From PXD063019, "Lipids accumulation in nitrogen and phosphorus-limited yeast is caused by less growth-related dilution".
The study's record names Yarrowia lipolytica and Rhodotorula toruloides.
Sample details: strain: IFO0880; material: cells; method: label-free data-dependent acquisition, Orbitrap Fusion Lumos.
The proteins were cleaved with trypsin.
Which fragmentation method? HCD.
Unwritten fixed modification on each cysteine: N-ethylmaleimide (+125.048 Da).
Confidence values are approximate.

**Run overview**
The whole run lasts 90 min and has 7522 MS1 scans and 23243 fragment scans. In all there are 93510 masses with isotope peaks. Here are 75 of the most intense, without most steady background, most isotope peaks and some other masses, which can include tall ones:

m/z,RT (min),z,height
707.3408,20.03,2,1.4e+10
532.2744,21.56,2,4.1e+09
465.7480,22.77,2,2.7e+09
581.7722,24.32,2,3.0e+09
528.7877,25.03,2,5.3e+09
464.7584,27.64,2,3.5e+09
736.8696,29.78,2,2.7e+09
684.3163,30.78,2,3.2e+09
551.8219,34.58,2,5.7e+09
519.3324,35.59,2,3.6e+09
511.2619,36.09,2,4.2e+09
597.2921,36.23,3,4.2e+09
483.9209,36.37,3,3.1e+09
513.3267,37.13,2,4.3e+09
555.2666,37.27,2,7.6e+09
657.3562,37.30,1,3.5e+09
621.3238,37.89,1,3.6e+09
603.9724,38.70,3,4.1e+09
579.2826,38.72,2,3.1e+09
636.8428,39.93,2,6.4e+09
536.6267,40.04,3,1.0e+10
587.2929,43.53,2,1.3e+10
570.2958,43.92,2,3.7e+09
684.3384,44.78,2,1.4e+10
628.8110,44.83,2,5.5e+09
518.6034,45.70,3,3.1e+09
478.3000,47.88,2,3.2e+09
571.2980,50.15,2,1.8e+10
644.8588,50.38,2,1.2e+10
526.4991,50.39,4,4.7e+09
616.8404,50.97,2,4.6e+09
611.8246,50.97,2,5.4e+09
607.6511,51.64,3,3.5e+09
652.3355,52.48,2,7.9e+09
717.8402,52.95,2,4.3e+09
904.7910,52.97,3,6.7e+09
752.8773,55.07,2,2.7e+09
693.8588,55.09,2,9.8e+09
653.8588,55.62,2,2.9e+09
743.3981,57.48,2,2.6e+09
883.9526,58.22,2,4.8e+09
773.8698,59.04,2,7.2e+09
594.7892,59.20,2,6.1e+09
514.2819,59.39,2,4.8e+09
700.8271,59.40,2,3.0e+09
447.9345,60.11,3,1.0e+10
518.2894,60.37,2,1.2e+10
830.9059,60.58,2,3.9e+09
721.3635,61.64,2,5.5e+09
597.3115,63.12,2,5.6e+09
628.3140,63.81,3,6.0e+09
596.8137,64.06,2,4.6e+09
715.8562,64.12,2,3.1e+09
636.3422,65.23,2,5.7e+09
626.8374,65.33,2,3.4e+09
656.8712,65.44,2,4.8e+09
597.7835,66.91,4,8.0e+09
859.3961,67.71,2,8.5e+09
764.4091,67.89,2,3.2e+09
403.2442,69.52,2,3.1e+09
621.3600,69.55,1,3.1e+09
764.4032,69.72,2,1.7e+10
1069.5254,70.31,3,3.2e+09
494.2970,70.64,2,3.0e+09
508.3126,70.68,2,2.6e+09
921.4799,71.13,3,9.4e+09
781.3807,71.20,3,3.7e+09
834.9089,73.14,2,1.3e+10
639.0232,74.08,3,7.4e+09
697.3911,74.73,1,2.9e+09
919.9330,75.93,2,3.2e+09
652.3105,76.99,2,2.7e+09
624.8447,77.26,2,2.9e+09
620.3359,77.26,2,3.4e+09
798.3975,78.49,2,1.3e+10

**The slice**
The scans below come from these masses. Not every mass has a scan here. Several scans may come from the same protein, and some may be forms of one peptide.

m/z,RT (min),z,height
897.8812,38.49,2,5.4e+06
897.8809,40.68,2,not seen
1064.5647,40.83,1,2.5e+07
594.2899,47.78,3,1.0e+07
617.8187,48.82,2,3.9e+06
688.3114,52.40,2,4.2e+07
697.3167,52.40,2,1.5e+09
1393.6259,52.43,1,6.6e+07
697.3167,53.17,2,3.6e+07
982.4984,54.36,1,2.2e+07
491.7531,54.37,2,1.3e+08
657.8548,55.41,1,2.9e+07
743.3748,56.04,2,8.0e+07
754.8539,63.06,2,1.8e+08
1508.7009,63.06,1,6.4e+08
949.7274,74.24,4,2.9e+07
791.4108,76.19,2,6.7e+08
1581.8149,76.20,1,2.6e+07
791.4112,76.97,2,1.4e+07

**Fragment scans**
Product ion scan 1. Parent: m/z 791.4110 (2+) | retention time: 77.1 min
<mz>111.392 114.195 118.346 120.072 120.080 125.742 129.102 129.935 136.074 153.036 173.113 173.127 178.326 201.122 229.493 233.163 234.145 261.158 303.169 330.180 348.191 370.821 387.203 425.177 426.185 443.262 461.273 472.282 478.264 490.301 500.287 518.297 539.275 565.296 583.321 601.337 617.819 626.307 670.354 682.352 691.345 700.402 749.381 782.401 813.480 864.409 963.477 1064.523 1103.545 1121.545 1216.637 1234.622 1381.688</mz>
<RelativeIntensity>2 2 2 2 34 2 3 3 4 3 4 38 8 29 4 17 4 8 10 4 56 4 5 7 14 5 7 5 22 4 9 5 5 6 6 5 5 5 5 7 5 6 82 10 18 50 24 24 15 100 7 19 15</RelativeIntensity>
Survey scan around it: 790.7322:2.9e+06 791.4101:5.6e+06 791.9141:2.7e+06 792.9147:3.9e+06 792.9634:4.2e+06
Fragment matches:
234.15	y2
478.26	y4
565.30	y5
749.38	y7
864.41	y8
963.48	y9
1064.52	y10
1121.55	y11
1234.62	y12
617.82	y12++
1381.69	y13
691.35	y13++
201.12	b2
348.19	b3
461.27	b4
518.30	b5
129.10	y1-H2O
1103.55	y11-H2O
682.35	y13-H2O++
330.18	b3-H2O
443.26	b4-H2O
500.29	b5-H2O
601.34	b6-H2O
700.40	b7-H2O
173.13	a2
490.30	a5
782.40	p-H2O++
233.16	int. IF-CO
261.16	int. IF
120.08	Imm-F
Best hit: SIFLGTVDPSSPFSK
Probability: 99%
Source protein: Alanine--tRNA ligase (FGENESH: predicted gene_2.62, A0A0K3C8S3)

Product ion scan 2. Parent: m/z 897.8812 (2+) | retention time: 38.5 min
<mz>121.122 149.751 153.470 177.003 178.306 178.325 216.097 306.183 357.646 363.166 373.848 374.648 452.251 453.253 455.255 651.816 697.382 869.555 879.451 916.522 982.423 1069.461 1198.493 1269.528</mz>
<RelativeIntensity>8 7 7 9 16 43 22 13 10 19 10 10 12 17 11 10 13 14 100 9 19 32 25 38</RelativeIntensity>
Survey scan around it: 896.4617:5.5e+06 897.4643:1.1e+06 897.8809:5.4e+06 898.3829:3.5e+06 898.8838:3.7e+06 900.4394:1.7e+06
Fragment matches:
982.42	y9
1069.46	y10
1198.49	y11
1269.53	y12
216.10	b2
363.17	b3
Best hit: TNFYAESGGQEYDTGR
Probability: 90%
Source protein: Alanine--tRNA ligase (FGENESH: predicted gene_2.62, A0A0K3C8S3)

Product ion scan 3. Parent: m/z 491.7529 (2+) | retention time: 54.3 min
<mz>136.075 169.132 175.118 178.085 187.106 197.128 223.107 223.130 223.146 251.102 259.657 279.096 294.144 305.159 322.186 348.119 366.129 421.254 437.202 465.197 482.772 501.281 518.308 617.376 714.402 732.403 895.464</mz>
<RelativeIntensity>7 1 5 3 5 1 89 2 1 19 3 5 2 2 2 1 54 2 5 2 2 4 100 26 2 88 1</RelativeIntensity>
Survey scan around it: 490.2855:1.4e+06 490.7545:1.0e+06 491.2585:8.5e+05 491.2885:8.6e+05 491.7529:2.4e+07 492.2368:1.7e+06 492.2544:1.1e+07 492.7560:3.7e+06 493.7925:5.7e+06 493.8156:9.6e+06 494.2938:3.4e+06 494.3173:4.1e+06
Fragment matches:
175.12	y1
322.19	y2
421.25	y3
518.31	y4
259.66	y4++
617.38	y5
732.40	y6
895.46	y7
251.10	b2
366.13	b3
465.20	b4
305.16	y2-NH3
501.28	y4-NH3
348.12	b3-H2O
223.11	a2
437.20	a4
169.13	int. VP-CO
197.13	int. VP
279.10	int. YD
136.08	Imm-Y
Best hit: SYDVPVFR
Probability: 99%
Source protein: Proteophosphoglycan ppg4 (FGENESH: predicted gene_8.38, A0A0K3CI75)

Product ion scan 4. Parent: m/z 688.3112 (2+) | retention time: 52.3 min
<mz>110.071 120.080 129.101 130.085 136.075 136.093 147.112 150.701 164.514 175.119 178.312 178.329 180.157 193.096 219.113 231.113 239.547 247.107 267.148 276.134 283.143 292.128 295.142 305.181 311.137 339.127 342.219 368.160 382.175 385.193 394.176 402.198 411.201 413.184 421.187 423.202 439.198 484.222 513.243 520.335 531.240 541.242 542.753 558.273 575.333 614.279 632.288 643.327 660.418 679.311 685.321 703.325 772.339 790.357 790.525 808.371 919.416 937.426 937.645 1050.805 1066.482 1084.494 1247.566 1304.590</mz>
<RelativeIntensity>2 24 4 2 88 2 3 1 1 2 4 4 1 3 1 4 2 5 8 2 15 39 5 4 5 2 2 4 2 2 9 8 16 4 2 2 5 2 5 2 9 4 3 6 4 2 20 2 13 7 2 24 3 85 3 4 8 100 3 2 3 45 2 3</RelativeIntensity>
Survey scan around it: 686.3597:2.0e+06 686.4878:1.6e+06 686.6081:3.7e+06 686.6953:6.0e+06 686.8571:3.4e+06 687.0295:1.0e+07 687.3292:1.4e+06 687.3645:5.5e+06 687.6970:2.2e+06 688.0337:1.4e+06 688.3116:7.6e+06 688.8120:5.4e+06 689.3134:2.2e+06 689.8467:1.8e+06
Fragment matches:
147.11	y1
305.18	y3
402.20	y4
531.24	y5
632.29	y6
703.33	y7
790.36	y8
937.43	y9
1084.49	y10
542.75	y10++
1247.57	y11
1304.59	y12
292.13	b3
439.20	b4
129.10	y1-H2O
130.09	y1-NH3
614.28	y6-H2O
685.32	y7-H2O
772.34	y8-H2O
919.42	y9-H2O
1066.48	y10-H2O
421.19	b4-H2O
411.20	a4
679.31	p-H2O++
267.15	int. FF-CO
283.14	int. YF-CO
295.14	int. FF
311.14	int. YF
368.16	int. GYF
382.18	int. FFS
120.08	Imm-F
136.08	Imm-Y
Best hit: AGYFFSATED[Dehydrated]GTK
Probability: 80%
Source protein: Alanine--tRNA ligase (FGENESH: predicted gene_2.62, A0A0K3C8S3), if the peptide is right

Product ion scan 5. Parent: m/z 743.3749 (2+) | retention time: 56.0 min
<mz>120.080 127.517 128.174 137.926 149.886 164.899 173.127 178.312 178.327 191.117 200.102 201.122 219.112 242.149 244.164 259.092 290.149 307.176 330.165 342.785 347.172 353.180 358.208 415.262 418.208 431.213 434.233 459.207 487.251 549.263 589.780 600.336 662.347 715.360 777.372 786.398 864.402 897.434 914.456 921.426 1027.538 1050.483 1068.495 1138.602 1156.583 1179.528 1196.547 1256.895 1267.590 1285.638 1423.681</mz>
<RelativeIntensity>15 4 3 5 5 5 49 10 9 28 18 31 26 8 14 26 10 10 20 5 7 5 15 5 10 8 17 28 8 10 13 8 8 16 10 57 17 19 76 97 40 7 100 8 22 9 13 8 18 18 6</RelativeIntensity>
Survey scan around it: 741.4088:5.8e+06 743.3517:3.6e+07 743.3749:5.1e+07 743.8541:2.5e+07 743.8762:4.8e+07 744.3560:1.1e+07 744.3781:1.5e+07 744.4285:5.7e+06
Fragment matches:
244.16	y2
358.21	y3
487.25	y4
600.34	y5
715.36	y6
786.40	y7
914.46	y8
1027.54	y9
1156.58	y10
201.12	b2
330.17	b3
459.21	b4
897.43	y8-NH3
173.13	a2
431.21	a4
200.10	int. QA
242.15	int. IQ
259.09	int. EE
Best hit: SLEEIQADIENPK
Probability: 99%
Source protein: Alanine--tRNA ligase (FGENESH: predicted gene_2.62, A0A0K3C8S3)

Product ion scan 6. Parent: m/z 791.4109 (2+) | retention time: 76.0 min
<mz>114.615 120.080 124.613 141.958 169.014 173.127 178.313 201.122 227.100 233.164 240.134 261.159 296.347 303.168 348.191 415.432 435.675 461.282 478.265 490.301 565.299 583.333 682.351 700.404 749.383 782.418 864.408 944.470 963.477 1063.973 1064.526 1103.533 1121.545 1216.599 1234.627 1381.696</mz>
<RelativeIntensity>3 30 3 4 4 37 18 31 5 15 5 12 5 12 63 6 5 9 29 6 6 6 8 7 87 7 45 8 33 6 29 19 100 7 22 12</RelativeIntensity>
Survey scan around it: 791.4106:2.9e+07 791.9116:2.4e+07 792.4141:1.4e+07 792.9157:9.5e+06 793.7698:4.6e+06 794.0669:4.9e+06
Same precursor as scan 1. Recurring here: that scan's y5, y7, y8, y9, y10, y11, y12 and y13.
Fragment matches:
478.27	y4
565.30	y5
749.38	y7
864.41	y8
963.48	y9
1064.53	y10
1121.55	y11
1234.63	y12
1381.70	y13
201.12	b2
348.19	b3
1103.53	y11-H2O
682.35	y13-H2O++
700.40	b7-H2O
173.13	a2
233.16	int. IF-CO
261.16	int. IF
120.08	Imm-F
Best hit: SIFLGTVDPSSPFSK
Probability: 99%
Source protein: Alanine--tRNA ligase (FGENESH: predicted gene_2.62, A0A0K3C8S3)

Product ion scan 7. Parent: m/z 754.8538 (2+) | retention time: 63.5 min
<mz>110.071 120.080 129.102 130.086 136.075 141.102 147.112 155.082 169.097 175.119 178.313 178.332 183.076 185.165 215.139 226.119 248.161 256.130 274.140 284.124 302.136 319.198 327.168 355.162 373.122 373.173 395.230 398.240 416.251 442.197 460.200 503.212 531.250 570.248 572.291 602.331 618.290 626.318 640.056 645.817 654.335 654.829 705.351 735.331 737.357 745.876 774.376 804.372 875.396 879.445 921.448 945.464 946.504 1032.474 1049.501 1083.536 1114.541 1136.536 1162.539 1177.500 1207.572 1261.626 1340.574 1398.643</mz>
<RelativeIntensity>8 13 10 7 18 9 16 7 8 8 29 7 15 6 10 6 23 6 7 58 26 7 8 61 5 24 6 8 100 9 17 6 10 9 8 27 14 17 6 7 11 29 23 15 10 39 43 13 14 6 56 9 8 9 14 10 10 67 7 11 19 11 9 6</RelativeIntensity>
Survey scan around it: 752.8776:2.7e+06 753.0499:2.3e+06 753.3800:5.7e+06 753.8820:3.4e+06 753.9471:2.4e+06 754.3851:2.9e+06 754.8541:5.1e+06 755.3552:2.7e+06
Fragment matches:
147.11	y1
248.16	y2
319.20	y3
416.25	y4
602.33	y5
774.38	y7
921.45	y8
1049.50	y9
1136.54	y10
1207.57	y11
302.14	b3
373.17	b4
460.20	b5
735.33	b7
129.10	y1-H2O
130.09	y1-NH3
398.24	y4-H2O
1032.47	y9-NH3
645.82	y12-H2O++
183.08	b2-H2O
284.12	b3-H2O
355.16	b4-H2O
442.20	b5-H2O
570.25	b6-H2O
274.14	a3
141.10	int. PA-CO
169.10	int. PA
120.08	Imm-F
Best hit: [Acetyl]-SATASQFGDWPATK
Probability: 99%
Source protein: Alanine--tRNA ligase (FGENESH: predicted gene_2.62, A0A0K3C8S3)

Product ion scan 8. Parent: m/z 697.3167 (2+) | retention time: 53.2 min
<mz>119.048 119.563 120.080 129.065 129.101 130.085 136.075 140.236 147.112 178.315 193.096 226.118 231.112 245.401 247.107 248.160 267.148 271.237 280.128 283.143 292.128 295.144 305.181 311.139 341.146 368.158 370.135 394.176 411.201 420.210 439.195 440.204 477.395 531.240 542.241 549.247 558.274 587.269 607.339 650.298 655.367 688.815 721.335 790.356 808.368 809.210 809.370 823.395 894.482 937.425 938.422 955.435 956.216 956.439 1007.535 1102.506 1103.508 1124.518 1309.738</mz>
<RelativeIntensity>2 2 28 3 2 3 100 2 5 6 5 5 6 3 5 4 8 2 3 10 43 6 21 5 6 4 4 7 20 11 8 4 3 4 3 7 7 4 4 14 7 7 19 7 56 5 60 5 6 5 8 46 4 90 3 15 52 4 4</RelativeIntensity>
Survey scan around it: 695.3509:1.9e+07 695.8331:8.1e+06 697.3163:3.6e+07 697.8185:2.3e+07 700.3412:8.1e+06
Fragment matches:
147.11	y1
248.16	y2
305.18	y3
420.21	y4
549.25	y5
650.30	y6
721.34	y7
808.37	y8
955.44	y9
1102.51	y10
129.07	b2
292.13	b3
439.20	b4
129.10	y1-H2O
130.09	y1-NH3
531.24	y5-H2O
790.36	y8-H2O
937.43	y9-H2O
411.20	a4
267.15	int. FF-CO
283.14	int. YF-CO
295.14	int. FF
311.14	int. YF
368.16	int. GYF
120.08	Imm-F
136.08	Imm-Y
Best hit: AGYFFSATEDGTK
Probability: 99%
Source protein: Alanine--tRNA ligase (FGENESH: predicted gene_2.62, A0A0K3C8S3)

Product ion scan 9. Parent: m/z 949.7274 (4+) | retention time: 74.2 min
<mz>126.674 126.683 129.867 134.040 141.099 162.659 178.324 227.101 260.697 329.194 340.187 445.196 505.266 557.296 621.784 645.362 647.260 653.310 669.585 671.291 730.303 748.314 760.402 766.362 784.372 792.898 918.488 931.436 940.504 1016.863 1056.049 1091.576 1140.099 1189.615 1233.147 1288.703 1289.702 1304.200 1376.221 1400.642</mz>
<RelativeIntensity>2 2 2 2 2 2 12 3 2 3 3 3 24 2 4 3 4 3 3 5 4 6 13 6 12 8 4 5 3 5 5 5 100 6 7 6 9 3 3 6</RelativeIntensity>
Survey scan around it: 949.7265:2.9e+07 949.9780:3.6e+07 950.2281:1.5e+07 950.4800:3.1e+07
Fragment matches:
918.49	y16++
1056.05	y19++
1091.58	y20++
1140.10	y21++
760.40	y21+++
1189.62	y22++
1233.15	y23++
1304.20	y25++
1376.22	y27++
1016.86	y30+++
647.26	b6
748.31	b7
730.30	b7-H2O
1400.64	b15-H2O
Best hit: PDASFETPSIGSAASVPASSTSSSSRPSNIILWVHPR
Probability: 90%
Source protein: P-loop containing nucleoside triphosphate hydrolase protein (FGENESH: predicted gene_2.154, A0A0K3C5Z9)

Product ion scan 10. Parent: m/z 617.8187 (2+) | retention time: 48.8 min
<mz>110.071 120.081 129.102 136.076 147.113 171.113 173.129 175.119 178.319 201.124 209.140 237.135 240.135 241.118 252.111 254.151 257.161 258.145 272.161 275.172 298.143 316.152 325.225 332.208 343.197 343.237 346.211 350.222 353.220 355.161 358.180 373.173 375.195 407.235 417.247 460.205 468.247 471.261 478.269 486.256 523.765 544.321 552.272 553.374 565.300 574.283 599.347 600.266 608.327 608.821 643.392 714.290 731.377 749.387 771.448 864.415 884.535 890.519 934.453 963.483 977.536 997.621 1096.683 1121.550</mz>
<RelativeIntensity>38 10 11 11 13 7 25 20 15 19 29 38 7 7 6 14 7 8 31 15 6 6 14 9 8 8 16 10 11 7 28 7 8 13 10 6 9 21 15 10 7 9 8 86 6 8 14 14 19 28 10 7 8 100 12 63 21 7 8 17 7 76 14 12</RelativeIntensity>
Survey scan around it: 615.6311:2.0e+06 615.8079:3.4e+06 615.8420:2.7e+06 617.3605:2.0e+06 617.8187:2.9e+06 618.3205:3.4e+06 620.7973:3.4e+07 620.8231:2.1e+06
Against scan 6, the neutral mass is about 347.18 Da lighter. Recurring here: that scan's y4, y5, y7, y8, y9 and y11.
Fragment matches:
147.11	y1
478.27	y4
565.30	y5
749.39	y7
375.20	y7++
864.42	y8
963.48	y9
1121.55	y11
171.11	b2
272.16	b3
486.26	b5
129.10	y1-H2O
731.38	y7-H2O
523.77	y10-H2O++
552.27	y11-H2O++
254.15	b3-H2O
353.22	b4-H2O
468.25	b5-H2O
608.82	p-H2O++
240.14	int. GTV-H2O
258.15	int. GTV
298.14	int. TVD-H2O
316.15	int. TVD
373.17	int. GTVD
120.08	Imm-F
Best hit: LGTVDPSSPFSK
Probability: 99%
Source protein: Alanine--tRNA ligase (FGENESH: predicted gene_2.62, A0A0K3C8S3)

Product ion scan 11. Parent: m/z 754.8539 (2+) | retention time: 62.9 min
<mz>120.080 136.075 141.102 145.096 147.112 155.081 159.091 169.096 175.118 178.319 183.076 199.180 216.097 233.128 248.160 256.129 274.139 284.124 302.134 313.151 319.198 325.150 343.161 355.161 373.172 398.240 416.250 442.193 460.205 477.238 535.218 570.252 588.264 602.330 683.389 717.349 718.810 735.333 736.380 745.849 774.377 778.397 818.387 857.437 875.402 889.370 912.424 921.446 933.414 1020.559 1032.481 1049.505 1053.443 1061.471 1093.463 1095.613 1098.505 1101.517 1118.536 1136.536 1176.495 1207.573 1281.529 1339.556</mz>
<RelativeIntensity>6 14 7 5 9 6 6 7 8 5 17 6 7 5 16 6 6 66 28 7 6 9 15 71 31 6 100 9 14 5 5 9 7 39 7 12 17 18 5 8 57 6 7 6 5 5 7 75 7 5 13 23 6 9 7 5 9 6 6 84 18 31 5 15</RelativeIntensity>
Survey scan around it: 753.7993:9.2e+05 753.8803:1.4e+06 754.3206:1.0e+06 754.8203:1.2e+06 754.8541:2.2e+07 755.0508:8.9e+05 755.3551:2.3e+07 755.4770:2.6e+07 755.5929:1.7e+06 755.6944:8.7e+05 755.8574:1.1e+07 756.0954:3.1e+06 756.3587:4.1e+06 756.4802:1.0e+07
Same precursor as scan 7. Recurring here: scan 7's y3, y4, y5, y7, y8, y9, y10 and y11.
Fragment matches:
147.11	y1
248.16	y2
319.20	y3
416.25	y4
602.33	y5
774.38	y7
921.45	y8
1049.51	y9
1136.54	y10
1207.57	y11
302.13	b3
373.17	b4
460.21	b5
588.26	b6
735.33	b7
1093.46	b10
398.24	y4-H2O
1032.48	y9-NH3
1118.54	y10-H2O
183.08	b2-H2O
284.12	b3-H2O
355.16	b4-H2O
442.19	b5-H2O
570.25	b6-H2O
889.37	b9-H2O
274.14	a3
745.85	p-H2O++
141.10	int. PA-CO
169.10	int. PA
216.10	int. SQ
120.08	Imm-F
159.09	Imm-W
Best hit: [Acetyl]-SATASQFGDWPATK
Probability: 99%
Source protein: Alanine--tRNA ligase (FGENESH: predicted gene_2.62, A0A0K3C8S3)

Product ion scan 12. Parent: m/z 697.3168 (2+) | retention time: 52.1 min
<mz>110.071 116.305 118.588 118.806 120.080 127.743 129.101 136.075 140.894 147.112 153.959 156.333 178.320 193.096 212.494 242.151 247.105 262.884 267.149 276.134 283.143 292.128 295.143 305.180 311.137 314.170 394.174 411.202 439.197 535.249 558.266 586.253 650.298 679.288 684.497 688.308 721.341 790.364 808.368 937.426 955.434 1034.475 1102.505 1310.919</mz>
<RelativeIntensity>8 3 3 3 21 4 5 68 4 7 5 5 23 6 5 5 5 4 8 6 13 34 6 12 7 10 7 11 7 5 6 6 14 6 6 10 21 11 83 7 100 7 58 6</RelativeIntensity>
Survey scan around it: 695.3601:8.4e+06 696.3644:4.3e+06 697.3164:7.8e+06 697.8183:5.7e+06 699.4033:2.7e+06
Same precursor as scan 8. Recurring here: that scan's b4, y1, y3, y6, y7, y8, y9 and y10.
Fragment matches:
147.11	y1
305.18	y3
650.30	y6
721.34	y7
808.37	y8
955.43	y9
1102.51	y10
292.13	b3
439.20	b4
129.10	y1-H2O
790.36	y8-H2O
937.43	y9-H2O
411.20	a4
688.31	p-H2O++
267.15	int. FF-CO
283.14	int. YF-CO
295.14	int. FF
311.14	int. YF
120.08	Imm-F
136.08	Imm-Y
Best hit: AGYFFSATEDGTK
Probability: 99%
Source protein: Alanine--tRNA ligase (FGENESH: predicted gene_2.62, A0A0K3C8S3)

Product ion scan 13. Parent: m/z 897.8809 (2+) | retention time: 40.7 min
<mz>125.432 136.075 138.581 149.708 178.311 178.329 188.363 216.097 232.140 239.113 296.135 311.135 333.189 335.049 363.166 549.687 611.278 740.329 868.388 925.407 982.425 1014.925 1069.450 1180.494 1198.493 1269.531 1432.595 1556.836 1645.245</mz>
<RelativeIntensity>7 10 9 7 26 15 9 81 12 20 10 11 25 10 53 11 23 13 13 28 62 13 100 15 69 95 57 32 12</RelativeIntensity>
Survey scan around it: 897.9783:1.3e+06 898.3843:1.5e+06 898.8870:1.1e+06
Same precursor as scan 2, but 2 min later. Recurring here: that scan's b2, b3, y9, y10, y11 and y12.
Fragment matches:
232.14	y2
333.19	y3
611.28	y5
740.33	y6
868.39	y7
925.41	y8
982.43	y9
1069.45	y10
1198.49	y11
1269.53	y12
1432.60	y13
216.10	b2
363.17	b3
1180.49	y11-H2O
136.08	Imm-Y
Best hit: TNFYAESGGQEYDTGR
Probability: 99%
Source protein: Alanine--tRNA ligase (FGENESH: predicted gene_2.62, A0A0K3C8S3)

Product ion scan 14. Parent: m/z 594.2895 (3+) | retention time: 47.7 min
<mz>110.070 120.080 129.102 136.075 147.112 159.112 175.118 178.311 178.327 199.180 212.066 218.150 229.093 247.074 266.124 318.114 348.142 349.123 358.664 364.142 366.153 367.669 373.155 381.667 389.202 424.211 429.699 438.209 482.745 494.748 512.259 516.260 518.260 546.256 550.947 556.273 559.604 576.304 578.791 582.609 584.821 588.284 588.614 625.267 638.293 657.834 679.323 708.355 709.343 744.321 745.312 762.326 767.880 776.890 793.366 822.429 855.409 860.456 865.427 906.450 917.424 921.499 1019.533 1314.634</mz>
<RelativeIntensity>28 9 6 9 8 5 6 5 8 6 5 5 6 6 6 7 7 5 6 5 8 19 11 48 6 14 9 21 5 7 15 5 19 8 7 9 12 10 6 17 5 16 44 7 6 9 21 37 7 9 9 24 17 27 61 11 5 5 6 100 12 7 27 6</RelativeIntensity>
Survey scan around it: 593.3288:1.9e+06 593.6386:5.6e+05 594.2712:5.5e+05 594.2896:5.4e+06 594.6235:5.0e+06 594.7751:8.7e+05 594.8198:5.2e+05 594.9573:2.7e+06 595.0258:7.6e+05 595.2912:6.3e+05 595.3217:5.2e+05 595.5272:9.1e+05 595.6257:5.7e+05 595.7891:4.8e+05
Fragment matches:
175.12	y1
516.26	y3
679.32	y4
793.37	y5
906.45	y6
1019.53	y7
657.83	y10++
708.36	y11++
776.89	y12++
518.26	y12+++
556.27	y13+++
229.09	b2
366.15	b3
625.27	b6
762.33	b7
381.67	b7++
438.21	b8++
494.75	b9++
767.88	y12-H2O++
212.07	b2-NH3
348.14	b3-H2O
349.12	b3-NH3
744.32	b7-H2O
373.16	b7-NH3++
429.70	b8-NH3++
588.28	p-H2O+++
588.61	p-NH3+++
110.07	Imm-H
136.08	Imm-Y
Best hit: NNHTGTHILNYCLR
Probability: 99%
Source protein: Alanine--tRNA ligase (FGENESH: predicted gene_2.62, A0A0K3C8S3)

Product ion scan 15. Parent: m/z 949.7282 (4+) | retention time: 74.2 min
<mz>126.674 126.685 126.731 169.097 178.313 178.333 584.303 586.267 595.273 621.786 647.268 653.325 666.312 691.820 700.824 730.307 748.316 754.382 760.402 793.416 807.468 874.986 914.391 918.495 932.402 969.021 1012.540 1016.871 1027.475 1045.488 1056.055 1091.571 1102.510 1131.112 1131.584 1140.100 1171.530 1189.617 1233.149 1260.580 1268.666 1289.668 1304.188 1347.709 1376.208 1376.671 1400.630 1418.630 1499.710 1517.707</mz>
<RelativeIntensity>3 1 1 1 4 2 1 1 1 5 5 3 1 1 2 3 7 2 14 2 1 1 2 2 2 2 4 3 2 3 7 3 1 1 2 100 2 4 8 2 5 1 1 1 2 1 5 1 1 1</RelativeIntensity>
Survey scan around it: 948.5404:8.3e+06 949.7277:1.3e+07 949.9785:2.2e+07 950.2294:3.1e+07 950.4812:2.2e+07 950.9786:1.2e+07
The same precursor as scan 9 and at about the same time. The peaks in common include that scan's y20++, y21++, y21+++, y22++, y23++, y25++, y27++ and y30+++.
Fragment matches:
807.47	y6
874.99	y15++
918.50	y16++
969.02	y17++
1012.54	y18++
1056.06	y19++
1091.57	y20++
1140.10	y21++
760.40	y21+++
1189.62	y22++
793.42	y22+++
1233.15	y23++
1268.67	y24++
1304.19	y25++
1347.71	y26++
1376.21	y27++
1016.87	y30+++
647.27	b6
748.32	b7
932.40	b9
1045.49	b10
1102.51	b11
1260.58	b13
1418.63	b15
1517.71	b16
1131.58	y21-NH3++
730.31	b7-H2O
914.39	b9-H2O
1027.48	b10-H2O
1171.53	b12-H2O
1400.63	b15-H2O
1499.71	b16-H2O
169.10	int. PA
Best hit: PDASFETPSIGSAASVPASSTSSSSRPSNIILWVHPR
Probability: 90%
Source protein: P-loop containing nucleoside triphosphate hydrolase protein (FGENESH: predicted gene_2.154, A0A0K3C5Z9)

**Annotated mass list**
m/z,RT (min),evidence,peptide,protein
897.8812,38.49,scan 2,TNFYAESGGQEYDTGR,Alanine--tRNA ligase (A0A0K3C8S3)
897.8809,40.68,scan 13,TNFYAESGGQEYDTGR,Alanine--tRNA ligase (A0A0K3C8S3)
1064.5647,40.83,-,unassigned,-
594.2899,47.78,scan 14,NNHTGTHILNYCLR,Alanine--tRNA ligase (A0A0K3C8S3)
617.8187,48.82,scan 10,LGTVDPSSPFSK,Alanine--tRNA ligase (A0A0K3C8S3)
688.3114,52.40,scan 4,AGYFFSATED[Dehydrated]GTK (uncertain),"Alanine--tRNA ligase (A0A0K3C8S3), if the peptide is right"
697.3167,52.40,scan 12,AGYFFSATEDGTK,Alanine--tRNA ligase (A0A0K3C8S3)
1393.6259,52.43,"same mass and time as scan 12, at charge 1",AGYFFSATEDGTK,Alanine--tRNA ligase (A0A0K3C8S3)
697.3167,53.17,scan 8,AGYFFSATEDGTK,Alanine--tRNA ligase (A0A0K3C8S3)
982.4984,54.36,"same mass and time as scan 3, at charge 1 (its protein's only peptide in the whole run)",SYDVPVFR,Proteophosphoglycan ppg4 (A0A0K3CI75) (rests on one peptide)
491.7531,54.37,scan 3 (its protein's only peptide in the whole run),SYDVPVFR,Proteophosphoglycan ppg4 (A0A0K3CI75) (rests on one peptide)
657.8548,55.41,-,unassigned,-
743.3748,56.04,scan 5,SLEEIQADIENPK,Alanine--tRNA ligase (A0A0K3C8S3)
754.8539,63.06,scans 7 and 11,[Acetyl]-SATASQFGDWPATK,Alanine--tRNA ligase (A0A0K3C8S3)
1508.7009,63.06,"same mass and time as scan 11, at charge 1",[Acetyl]-SATASQFGDWPATK,Alanine--tRNA ligase (A0A0K3C8S3)
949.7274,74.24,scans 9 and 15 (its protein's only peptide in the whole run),PDASFETPSIGSAASVPASSTSSSSRPSNIILWVHPR,P-loop containing nucleoside triphosphate hydrolase protein (A0A0K3C5Z9) (rests on one peptide)
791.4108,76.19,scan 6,SIFLGTVDPSSPFSK,Alanine--tRNA ligase (A0A0K3C8S3)
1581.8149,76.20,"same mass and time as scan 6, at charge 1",SIFLGTVDPSSPFSK,Alanine--tRNA ligase (A0A0K3C8S3)
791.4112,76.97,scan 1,SIFLGTVDPSSPFSK,Alanine--tRNA ligase (A0A0K3C8S3)

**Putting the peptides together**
- Scans 1, 2, 5, 6, 7, 8, 10, 11, 12, 13 and 14: 7 peptides of Alanine--tRNA ligase (FGENESH: predicted gene_2.62, A0A0K3C8S3). These scans cover residues 2-15, 58-72, 537-552, 604-617, 704-716 and 881-893 of its 957 residues. Scan 4 may belong here too.